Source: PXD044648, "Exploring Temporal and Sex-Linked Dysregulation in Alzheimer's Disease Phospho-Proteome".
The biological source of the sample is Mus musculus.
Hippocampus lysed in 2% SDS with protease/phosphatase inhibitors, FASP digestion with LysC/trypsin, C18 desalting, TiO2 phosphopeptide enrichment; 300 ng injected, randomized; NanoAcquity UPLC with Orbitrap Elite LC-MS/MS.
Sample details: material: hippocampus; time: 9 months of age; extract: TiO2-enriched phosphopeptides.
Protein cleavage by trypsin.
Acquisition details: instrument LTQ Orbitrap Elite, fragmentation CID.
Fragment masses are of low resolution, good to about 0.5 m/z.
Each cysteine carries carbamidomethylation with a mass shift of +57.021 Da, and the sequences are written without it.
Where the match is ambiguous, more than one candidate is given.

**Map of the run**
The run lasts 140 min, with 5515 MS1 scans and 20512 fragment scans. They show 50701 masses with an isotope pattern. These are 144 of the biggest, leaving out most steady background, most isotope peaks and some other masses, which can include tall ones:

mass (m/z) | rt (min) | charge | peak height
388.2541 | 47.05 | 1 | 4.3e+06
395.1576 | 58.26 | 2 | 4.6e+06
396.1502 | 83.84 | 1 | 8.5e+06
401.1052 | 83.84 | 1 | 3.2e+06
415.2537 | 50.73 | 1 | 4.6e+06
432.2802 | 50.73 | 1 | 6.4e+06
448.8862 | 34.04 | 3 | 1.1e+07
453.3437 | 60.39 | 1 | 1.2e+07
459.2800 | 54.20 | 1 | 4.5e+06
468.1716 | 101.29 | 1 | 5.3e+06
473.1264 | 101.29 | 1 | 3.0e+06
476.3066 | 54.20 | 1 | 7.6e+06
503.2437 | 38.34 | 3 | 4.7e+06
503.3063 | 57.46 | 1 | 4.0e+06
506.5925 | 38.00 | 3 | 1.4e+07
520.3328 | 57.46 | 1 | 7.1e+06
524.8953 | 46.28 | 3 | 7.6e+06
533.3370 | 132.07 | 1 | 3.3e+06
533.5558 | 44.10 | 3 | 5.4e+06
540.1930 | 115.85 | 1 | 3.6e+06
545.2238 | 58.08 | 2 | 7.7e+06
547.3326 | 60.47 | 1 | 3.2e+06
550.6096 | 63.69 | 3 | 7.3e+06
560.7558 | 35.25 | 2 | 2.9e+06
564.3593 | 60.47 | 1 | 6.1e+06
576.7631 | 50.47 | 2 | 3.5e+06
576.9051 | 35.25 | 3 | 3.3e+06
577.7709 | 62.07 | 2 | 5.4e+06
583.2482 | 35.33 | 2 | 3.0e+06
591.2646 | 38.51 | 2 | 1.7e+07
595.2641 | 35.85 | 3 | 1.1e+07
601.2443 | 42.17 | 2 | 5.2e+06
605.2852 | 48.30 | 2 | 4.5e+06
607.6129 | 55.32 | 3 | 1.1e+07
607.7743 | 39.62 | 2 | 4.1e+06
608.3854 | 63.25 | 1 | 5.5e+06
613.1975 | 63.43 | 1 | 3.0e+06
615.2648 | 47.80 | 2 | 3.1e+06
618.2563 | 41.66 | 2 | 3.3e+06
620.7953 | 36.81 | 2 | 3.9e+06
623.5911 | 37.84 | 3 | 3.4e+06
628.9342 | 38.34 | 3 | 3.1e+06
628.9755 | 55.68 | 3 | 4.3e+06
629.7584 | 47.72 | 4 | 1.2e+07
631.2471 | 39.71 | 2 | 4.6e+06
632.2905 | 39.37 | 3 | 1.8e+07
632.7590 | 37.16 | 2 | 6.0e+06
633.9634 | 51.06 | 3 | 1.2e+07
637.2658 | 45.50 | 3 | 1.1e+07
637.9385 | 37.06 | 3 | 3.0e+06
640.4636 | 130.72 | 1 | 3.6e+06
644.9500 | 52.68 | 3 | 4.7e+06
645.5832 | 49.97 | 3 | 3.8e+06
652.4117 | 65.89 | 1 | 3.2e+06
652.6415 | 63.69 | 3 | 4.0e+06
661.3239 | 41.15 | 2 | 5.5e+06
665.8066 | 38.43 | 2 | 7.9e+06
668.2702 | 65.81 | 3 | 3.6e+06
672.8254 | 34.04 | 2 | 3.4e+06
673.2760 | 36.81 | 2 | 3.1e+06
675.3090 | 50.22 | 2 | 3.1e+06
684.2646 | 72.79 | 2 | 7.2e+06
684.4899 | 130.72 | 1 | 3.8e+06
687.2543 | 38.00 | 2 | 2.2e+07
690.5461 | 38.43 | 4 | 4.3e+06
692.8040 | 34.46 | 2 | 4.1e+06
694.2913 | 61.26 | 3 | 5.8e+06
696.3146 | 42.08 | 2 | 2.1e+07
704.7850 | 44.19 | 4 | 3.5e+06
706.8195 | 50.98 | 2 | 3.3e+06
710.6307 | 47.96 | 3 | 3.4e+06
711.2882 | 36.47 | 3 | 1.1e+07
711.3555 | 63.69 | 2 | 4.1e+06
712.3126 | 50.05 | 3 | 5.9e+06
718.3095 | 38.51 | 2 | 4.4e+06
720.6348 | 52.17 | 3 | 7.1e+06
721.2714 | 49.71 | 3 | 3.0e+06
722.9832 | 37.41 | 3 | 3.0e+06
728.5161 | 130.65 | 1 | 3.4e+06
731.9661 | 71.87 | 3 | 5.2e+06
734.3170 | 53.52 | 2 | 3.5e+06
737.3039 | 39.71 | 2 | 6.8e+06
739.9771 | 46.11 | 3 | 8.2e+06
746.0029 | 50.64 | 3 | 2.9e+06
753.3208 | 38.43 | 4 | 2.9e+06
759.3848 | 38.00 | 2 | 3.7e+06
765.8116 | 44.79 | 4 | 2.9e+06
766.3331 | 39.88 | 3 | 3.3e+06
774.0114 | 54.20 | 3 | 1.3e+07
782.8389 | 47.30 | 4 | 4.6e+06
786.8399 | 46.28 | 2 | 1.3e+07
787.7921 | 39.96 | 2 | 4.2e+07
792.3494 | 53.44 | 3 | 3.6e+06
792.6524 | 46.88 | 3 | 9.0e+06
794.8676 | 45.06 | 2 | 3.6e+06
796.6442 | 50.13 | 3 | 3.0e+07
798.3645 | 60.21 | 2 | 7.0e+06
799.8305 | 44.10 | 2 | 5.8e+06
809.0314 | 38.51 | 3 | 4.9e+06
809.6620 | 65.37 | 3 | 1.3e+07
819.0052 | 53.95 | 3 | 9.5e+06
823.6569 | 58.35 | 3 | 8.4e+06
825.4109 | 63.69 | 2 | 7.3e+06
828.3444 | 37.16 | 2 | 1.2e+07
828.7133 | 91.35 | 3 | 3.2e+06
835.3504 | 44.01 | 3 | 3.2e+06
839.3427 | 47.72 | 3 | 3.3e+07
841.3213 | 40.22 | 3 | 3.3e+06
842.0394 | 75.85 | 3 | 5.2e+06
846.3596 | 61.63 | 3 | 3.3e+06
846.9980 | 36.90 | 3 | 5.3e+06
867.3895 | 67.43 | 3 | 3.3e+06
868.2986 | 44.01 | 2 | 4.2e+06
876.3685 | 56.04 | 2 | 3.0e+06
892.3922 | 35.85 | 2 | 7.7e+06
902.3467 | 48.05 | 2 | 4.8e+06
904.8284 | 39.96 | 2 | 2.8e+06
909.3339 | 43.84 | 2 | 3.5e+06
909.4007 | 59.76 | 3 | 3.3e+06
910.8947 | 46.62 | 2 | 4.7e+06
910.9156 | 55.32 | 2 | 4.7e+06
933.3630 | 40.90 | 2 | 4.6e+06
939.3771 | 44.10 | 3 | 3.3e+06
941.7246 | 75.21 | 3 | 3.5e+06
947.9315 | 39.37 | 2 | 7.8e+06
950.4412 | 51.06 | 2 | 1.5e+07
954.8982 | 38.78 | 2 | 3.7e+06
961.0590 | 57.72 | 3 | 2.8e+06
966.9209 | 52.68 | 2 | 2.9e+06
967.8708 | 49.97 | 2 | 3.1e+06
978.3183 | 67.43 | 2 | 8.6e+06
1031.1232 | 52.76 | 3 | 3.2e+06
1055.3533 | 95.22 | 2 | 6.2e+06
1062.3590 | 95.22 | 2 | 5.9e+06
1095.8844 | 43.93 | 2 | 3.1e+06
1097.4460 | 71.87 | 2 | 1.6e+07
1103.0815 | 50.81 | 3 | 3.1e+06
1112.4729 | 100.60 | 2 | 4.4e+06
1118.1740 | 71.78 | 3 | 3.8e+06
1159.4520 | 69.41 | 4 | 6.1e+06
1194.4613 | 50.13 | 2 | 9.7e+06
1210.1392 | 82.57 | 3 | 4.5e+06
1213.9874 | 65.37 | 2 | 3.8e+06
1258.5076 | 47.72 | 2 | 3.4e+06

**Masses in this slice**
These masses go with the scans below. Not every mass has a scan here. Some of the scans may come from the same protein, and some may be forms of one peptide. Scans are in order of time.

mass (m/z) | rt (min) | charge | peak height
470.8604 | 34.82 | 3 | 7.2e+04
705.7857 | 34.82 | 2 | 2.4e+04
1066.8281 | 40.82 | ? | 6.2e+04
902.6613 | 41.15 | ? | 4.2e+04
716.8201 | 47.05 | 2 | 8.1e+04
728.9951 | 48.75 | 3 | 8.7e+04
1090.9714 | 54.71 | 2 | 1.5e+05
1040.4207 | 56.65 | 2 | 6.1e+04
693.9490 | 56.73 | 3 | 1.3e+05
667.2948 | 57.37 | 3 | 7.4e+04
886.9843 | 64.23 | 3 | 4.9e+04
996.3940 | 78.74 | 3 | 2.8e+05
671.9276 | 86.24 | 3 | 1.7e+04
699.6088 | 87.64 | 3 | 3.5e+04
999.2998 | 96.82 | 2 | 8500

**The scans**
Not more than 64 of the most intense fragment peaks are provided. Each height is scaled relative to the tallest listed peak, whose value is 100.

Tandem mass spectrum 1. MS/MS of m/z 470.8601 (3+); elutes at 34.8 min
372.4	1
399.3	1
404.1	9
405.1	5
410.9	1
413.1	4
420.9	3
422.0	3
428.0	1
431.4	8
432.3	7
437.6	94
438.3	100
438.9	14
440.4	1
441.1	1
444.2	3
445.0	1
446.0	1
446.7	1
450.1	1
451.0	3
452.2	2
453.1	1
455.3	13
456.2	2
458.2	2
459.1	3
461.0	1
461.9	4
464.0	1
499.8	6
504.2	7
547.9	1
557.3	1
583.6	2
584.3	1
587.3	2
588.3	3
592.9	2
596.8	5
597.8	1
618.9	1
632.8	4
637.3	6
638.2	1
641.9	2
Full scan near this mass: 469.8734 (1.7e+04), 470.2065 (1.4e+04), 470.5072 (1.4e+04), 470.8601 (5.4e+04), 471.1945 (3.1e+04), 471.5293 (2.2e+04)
Candidate peptides: {"HCDSIARS(+79.97)PCK": "90%", "HCDS(+79.97)IARSPCK": "10%"}
Marked peaks for the leading candidate: y3+ at 404.1, b3+ at 413.1, b8-H3PO4++ at 455.3, parent-H3PO4+++ at 438.3

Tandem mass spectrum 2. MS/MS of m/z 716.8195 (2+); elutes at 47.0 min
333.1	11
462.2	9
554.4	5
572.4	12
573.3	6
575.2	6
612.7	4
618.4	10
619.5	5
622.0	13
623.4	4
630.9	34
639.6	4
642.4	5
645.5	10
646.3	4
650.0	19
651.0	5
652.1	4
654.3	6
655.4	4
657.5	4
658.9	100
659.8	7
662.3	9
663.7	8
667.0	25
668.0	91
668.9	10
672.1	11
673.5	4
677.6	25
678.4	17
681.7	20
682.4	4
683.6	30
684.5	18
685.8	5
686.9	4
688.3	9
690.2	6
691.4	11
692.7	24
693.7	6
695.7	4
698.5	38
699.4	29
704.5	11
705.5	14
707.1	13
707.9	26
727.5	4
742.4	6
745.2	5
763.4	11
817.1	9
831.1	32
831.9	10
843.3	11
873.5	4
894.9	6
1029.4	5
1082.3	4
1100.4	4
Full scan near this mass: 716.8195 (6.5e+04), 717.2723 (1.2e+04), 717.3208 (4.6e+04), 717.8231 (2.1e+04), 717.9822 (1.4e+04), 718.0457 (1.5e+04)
Candidate peptides: {"TASGSSVTS(+79.97)LEGTR": "60%", "TASGSS(+79.97)VTSLEGTR": "25%", "TASGSSVT(+79.97)SLEGTR": "5%"}
Marked peaks for the leading candidate: y3+ at 333.1, y4+ at 462.2, y5+ at 575.2, y6+ at 742.4, y7+ at 843.3, y9+ at 1029.4, y12++ at 630.9, b8+ at 691.4, b11+ at 1100.4, y7-H3PO4+ at 745.2, b10-H3PO4+ at 873.5, b11-H2O+ at 1082.3, parent-H3PO4++ at 668.0, parent-H2O++ at 707.9

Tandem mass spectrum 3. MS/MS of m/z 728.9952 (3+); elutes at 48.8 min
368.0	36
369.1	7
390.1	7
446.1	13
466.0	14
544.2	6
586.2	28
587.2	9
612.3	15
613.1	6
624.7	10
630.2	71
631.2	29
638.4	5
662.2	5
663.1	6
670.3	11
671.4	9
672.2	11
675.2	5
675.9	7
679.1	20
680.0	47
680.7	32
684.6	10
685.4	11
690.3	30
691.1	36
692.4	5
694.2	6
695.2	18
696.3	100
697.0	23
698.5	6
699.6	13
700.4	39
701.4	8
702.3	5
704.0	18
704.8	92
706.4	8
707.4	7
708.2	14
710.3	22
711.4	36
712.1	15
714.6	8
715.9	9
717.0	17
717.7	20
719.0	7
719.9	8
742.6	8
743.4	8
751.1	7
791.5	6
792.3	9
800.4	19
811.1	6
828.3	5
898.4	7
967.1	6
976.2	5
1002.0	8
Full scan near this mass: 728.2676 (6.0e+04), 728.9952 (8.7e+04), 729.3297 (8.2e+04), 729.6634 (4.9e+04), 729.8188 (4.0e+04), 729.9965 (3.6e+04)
Candidate peptides: {"SM(+15.99)ESLRQDS(+79.97)LNQNPVSQR": "55%", "S(+79.97)M(+15.99)ESLRQDSLNQNPVSQR": "20%", "SM(+15.99)ES(+79.97)LRQDSLNQNPVSQR": "10%"}
Marked peaks for the leading candidate: y3+ at 390.1, y5+ at 586.2, y6+ at 700.4, y7+ at 828.3, y10++ at 612.3, y16++ at 976.2, b13++ at 800.4, b15++ at 898.4, y12-H3PO4++ at 684.6, b11-H3PO4++ at 630.2, b11-H2O++ at 670.3, parent-H3PO4+++ at 696.3, y5+ M+1 at 587.2, y6+ M+1 at 701.4

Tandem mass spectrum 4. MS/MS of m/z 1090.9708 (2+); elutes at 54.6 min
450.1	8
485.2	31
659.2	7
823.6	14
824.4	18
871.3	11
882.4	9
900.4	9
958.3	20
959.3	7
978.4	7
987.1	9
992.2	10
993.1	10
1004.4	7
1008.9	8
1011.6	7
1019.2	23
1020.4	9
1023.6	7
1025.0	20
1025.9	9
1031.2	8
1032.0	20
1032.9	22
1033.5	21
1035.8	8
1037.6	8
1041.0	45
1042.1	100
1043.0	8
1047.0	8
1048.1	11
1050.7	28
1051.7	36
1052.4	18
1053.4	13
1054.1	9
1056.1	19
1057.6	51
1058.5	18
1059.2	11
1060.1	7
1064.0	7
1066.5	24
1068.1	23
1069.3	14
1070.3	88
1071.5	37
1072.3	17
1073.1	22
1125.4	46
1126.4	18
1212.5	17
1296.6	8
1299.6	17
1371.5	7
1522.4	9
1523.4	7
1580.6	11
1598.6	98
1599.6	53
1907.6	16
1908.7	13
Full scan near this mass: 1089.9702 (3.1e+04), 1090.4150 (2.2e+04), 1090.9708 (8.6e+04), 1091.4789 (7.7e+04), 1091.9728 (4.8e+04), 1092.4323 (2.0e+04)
Candidate peptides: {"SS(+79.97)QSLPSDSSPQLQQEQPTG": "40%", "S(+79.97)SQSLPSDSSPQLQQEQPTG": "40%", "SSQS(+79.97)LPSDSSPQLQQEQPTG": "10%"}
Marked peaks for the leading candidate: y6+ at 659.2, y8+ at 900.4, y10+ at 1125.4, y11+ at 1212.5, y12+ at 1299.6, y15+ at 1598.6, b10+ at 1056.1, b14+ at 1522.4, b17+ at 1907.6, y9-NH3+ at 1011.6, y15-H2O+ at 1580.6, b5-H3PO4+ at 485.2, b9-H3PO4+ at 871.3, b10-H3PO4+ at 958.3, b13-H3PO4+ at 1296.6, b8+ or y8-H2O+ at 882.4, parent-H3PO4++ at 1042.1, b10-H3PO4+ M+1 at 959.3, y10+ M+1 at 1126.4, b14+ M+1 at 1523.4, y15+ M+1 at 1599.6, b17+ M+1 at 1908.7

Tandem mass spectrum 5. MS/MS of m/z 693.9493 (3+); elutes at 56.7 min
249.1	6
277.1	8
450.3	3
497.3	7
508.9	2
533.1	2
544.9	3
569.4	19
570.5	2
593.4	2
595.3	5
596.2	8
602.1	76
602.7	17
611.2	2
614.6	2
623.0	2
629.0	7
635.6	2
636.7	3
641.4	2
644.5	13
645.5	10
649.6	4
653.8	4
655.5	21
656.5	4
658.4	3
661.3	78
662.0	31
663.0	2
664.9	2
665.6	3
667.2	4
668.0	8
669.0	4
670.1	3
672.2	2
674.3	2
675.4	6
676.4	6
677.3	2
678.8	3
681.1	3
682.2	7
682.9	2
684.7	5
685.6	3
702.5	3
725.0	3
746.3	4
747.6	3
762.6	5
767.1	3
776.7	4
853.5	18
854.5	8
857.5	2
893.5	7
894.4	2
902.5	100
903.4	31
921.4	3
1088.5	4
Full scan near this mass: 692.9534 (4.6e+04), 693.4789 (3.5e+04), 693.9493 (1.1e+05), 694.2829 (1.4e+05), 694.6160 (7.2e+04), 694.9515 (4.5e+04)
Candidate peptides: {"YLPEEVAHS(+79.97)DIS(+79.97)ETSSR": "70%", "YLPEEVAHS(+79.97)DISETSS(+79.97)R": "10%", "YLPEEVAHS(+79.97)DISETS(+79.97)SR": "10%"}
Marked peaks for the leading candidate: y4+ at 450.3, y6+ at 746.3, y11++ at 675.4, y12++ at 725.0, y15++ at 902.5, y15+++ at 602.1, b2+ at 277.1, y15-H3PO4++ at 853.5, b12-H3PO4++ at 702.5, b13-H3PO4++ at 767.1, y15-H3PO4+++ or y14+++ at 569.4, parent-H3PO4+++ at 661.3

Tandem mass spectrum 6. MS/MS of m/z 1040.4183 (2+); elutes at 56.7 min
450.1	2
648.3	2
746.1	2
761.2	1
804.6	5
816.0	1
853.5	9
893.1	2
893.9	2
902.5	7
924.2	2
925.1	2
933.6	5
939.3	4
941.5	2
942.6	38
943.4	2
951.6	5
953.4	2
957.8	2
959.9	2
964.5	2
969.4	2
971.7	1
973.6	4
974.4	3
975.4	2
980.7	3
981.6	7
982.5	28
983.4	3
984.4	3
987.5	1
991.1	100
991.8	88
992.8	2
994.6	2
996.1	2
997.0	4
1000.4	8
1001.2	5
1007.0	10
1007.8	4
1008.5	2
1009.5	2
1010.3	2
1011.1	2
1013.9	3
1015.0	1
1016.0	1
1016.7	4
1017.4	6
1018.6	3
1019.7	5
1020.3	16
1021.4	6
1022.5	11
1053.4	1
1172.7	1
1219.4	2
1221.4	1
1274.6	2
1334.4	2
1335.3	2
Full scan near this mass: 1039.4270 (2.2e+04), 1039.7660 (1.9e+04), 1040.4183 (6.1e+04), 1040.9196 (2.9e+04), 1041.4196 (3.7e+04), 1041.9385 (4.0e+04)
Candidate peptides: {"YLPEEVAHS(+79.97)DIS(+79.97)ETSSR": "55%", "YLPEEVAHS(+79.97)DISETS(+79.97)SR": "20%", "YLPEEVAHS(+79.97)DISETSS(+79.97)R": "15%", "YLPEEVAHS(+79.97)DISET(+79.97)SSR": "5%"}
Marked peaks for the leading candidate: y15++ at 902.5, b8+ at 939.3, b11+ at 1334.4, y6-H3PO4+ at 648.3, y15-H3PO4++ at 853.5, parent-H3PO4++ at 991.1, b11+ M+1 at 1335.3

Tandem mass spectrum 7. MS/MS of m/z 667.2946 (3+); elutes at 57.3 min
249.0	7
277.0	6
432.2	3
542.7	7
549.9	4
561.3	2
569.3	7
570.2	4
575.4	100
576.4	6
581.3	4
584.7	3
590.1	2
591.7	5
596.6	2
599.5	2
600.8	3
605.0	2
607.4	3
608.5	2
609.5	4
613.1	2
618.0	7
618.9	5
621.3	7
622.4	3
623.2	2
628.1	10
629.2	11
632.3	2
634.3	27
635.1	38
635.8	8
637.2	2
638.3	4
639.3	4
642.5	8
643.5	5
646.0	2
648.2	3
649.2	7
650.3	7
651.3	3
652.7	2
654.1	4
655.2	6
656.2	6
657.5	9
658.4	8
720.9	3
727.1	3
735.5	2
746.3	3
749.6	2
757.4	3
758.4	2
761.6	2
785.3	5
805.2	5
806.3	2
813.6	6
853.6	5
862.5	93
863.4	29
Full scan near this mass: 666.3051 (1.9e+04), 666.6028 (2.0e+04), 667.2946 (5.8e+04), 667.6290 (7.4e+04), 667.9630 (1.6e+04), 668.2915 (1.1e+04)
Candidate peptides: {"YLPEEVAHSDISETSS(+79.97)R": "35%", "YLPEEVAHSDISETS(+79.97)SR": "30%", "YLPEEVAHSDISET(+79.97)SSR": "15%", "YLPEEVAHSDIS(+79.97)ETSSR": "15%"}
Marked peaks for the leading candidate: y6+ at 746.3, y15++ at 862.5, y15+++ at 575.4, b2+ at 277.0, b5+ at 632.3, b11++ at 628.1, y4-H3PO4+ at 432.2, y5-H3PO4+ at 561.3, parent-H3PO4+++ at 635.1

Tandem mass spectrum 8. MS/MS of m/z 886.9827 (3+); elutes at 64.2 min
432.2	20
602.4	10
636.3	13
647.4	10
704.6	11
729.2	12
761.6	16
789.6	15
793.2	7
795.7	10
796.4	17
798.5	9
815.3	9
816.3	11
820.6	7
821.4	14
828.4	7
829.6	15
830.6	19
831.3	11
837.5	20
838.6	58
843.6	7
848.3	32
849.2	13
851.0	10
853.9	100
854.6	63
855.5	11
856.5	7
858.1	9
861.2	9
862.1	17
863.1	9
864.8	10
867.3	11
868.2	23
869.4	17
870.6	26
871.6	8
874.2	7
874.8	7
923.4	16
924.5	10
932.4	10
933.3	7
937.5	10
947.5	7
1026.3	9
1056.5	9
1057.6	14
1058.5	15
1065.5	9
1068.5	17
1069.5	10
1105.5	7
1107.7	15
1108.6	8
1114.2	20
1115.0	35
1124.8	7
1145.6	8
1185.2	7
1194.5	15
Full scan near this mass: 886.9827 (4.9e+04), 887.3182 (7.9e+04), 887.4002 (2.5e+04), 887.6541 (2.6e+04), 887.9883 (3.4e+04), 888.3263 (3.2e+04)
Candidate peptides: {"VCGPSS(+79.97)SFGEEDEEDSACGFCPR": "30%", "VCGPSSS(+79.97)FGEEDEEDSACGFCPR": "30%", "VCGPS(+79.97)SSFGEEDEEDSACGFCPR": "30%"}
Marked peaks for the leading candidate: y3+ at 432.2, y5+ at 636.3, y6+ at 796.4, y7+ at 867.3, y14++ at 851.0, b14++ at 795.7, b17++ at 932.4, b16-H3PO4++ at 848.3, b17-H2O++ at 923.4, b20-H3PO4++ at 1065.5, b20-H2O++ at 1105.5, b21-H3PO4++ at 1145.6, parent-H3PO4+++ at 854.6

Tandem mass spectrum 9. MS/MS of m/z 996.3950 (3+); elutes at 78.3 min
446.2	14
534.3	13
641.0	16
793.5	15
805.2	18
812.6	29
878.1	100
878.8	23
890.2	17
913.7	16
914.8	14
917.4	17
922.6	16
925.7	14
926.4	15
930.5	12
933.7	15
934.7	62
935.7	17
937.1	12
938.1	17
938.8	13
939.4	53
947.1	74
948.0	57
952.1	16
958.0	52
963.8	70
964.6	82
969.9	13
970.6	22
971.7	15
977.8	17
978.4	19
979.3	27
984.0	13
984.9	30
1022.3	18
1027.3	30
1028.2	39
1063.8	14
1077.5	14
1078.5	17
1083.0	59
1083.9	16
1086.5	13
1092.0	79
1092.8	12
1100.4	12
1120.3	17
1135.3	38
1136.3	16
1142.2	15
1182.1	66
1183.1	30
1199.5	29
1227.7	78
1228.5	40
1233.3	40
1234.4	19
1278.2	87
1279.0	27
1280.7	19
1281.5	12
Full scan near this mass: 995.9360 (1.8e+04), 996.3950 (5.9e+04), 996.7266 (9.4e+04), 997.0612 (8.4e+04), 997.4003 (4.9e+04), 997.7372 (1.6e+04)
Candidate peptides: {"GAES(+79.97)AES(+79.97)ADAAIMNNDPNFTETIDESK": "90%"}
Marked peaks: y8+ at 922.6, y11+ at 1280.7, y11++ at 641.0, y14++ at 812.6, y15++ at 878.1, y16++ at 934.7, y17++ at 969.9, y21++ at 1182.1, b9+ at 978.4, b11+ at 1120.3, b12+ at 1233.3, b11-H3PO4+ at 1022.3, b12-H3PO4+ at 1135.3, b16-H3PO4++ at 805.2, parent-H3PO4+++ at 963.8, b12-H3PO4+ M+1 at 1136.3, b12+ M+1 at 1234.4, y11+ M+1 at 1281.5

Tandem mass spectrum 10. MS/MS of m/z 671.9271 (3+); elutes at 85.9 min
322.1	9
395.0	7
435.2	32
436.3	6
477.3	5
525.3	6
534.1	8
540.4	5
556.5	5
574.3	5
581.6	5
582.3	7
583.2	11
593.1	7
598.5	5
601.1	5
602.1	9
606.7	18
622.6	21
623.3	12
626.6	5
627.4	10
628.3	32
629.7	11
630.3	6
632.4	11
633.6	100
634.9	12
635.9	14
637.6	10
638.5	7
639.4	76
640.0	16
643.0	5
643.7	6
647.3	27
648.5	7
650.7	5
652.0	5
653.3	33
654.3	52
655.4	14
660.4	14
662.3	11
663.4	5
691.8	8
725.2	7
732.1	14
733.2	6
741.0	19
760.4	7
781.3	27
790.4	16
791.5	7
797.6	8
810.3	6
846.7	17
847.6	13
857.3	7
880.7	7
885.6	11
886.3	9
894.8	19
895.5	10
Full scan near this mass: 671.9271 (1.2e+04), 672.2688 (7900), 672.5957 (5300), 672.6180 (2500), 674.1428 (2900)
Candidate peptides: {"(+42.01)-AMGS(+79.97)GGAGS(+79.97)EQEDTVLFR": "70%", "(+42.01)-AMGS(+79.97)GGAGSEQEDT(+79.97)VLFR": "20%"}
Marked peaks for the leading candidate: y2+ at 322.1, y3+ at 435.2, y4+ at 534.1, y16++ at 885.6, b6+ at 583.2, b7+ at 654.3, b15++ at 790.4, b16++ at 846.7, b14-H3PO4++ at 691.8, b15-H2O++ at 781.3, b14++ or b15-H3PO4++ at 741.0, parent-H3PO4+++ at 639.4, y3+ M+1 at 436.3, b7+ M+1 at 655.4

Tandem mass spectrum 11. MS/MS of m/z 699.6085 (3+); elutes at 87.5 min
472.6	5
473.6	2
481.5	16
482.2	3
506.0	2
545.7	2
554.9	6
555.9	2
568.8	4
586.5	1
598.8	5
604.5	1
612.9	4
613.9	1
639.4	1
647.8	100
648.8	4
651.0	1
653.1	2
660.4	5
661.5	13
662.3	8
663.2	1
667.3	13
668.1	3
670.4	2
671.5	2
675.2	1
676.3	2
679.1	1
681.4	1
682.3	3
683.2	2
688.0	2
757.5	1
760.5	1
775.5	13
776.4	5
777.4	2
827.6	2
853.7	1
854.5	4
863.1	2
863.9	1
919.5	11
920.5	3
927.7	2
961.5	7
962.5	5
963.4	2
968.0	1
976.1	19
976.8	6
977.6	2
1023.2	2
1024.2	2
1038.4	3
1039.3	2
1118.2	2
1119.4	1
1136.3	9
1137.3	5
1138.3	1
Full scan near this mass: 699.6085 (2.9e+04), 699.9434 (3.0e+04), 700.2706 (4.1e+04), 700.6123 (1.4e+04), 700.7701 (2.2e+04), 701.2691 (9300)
Candidate peptides: {"GTGQS(+79.97)DDS(+79.97)DIWDDTALIK": "45%", "GT(+79.97)GQS(+79.97)DDSDIWDDTALIK": "20%", "GT(+79.97)GQSDDS(+79.97)DIWDDTALIK": "20%"}
Marked peaks for the leading candidate: y6+ at 660.4, y7+ at 775.5, y8+ at 961.5, y8++ at 481.5, b10+ at 1136.3, b10++ at 568.8, b11++ at 661.5, b16++ at 919.5, b17++ at 976.1, b10-H3PO4+ at 1038.4, b11-H3PO4++ at 612.9, parent-H3PO4+++ at 667.3, y7+ M+1 at 776.4, y8+ M+1 at 962.5, b10-H3PO4+ M+1 at 1039.3, b10+ M+1 at 1137.3

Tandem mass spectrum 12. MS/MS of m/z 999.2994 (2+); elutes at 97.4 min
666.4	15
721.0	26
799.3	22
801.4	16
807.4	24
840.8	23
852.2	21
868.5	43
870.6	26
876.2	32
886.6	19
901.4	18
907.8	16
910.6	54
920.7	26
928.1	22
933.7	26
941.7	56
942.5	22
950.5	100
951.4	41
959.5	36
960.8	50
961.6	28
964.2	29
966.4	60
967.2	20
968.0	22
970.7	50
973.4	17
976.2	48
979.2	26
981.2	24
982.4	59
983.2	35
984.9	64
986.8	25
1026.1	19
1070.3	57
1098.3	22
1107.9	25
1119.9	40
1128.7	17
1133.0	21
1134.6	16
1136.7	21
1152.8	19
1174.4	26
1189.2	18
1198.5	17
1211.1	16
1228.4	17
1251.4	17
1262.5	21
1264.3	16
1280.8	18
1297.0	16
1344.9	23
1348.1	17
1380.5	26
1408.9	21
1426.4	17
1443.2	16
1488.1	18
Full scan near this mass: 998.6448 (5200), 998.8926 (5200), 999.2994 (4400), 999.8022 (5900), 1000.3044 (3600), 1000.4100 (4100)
Candidate peptides: {"EES(+79.97)EES(+79.97)DDDM(+15.99)GFGLFD": "90%"}
Marked peaks: b7+ at 966.4, b9-H3PO4+ at 1098.3, parent-H3PO4++ at 950.5

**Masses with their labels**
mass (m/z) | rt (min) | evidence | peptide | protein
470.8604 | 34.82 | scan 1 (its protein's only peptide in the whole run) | HCDSIARS(+79.97)PCK (site uncertain) | Srsf12 (rests on one peptide)
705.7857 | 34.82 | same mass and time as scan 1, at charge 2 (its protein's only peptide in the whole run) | HCDSIARS(+79.97)PCK (site uncertain) | Srsf12 (rests on one peptide)
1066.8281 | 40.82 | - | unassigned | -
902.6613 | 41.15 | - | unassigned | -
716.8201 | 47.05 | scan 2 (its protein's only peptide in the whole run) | TASGSSVTS(+79.97)LEGTR (site uncertain) | Ndrg1 (rests on one peptide)
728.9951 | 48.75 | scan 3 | SM(+15.99)ESLRQDS(+79.97)LNQNPVSQR (site uncertain) | Grin2a
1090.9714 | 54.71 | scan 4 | SS(+79.97)QSLPSDSSPQLQQEQPTG (site uncertain) | Synj1
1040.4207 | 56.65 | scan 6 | YLPEEVAHS(+79.97)DIS(+79.97)ETSSR (site uncertain) | Grin2a
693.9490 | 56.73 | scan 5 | YLPEEVAHS(+79.97)DIS(+79.97)ETSSR (site uncertain) | Grin2a
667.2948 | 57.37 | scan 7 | YLPEEVAHSDISETSS(+79.97)R (site uncertain) | Grin2a
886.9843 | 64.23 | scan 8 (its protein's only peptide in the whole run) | VCGPSS(+79.97)SFGEEDEEDSACGFCPR (site uncertain) | Ddhd1 (rests on one peptide)
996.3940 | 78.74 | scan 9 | GAES(+79.97)AES(+79.97)ADAAIMNNDPNFTETIDESK | Cntnap2
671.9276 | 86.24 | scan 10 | (+42.01)-AMGS(+79.97)GGAGS(+79.97)EQEDTVLFR (site uncertain) | Smn1
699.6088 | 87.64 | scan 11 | GTGQS(+79.97)DDS(+79.97)DIWDDTALIK (site uncertain) | Smn1
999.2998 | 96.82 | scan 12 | EES(+79.97)EES(+79.97)DDDM(+15.99)GFGLFD | Rplp2

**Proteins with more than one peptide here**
- Scans 3, 5, 6 and 7: 2 peptides of Glutamate receptor ionotropic, NMDA 2A (Grin2a, P35436). These scans cover residues 1017-1034 and 1051-1067 of its 1464 residues.
- Scans 10 and 11: 2 peptides of Survival motor neuron protein (Smn1, P97801). These scans cover residues 2-19 and 21-38 of its 288 residues.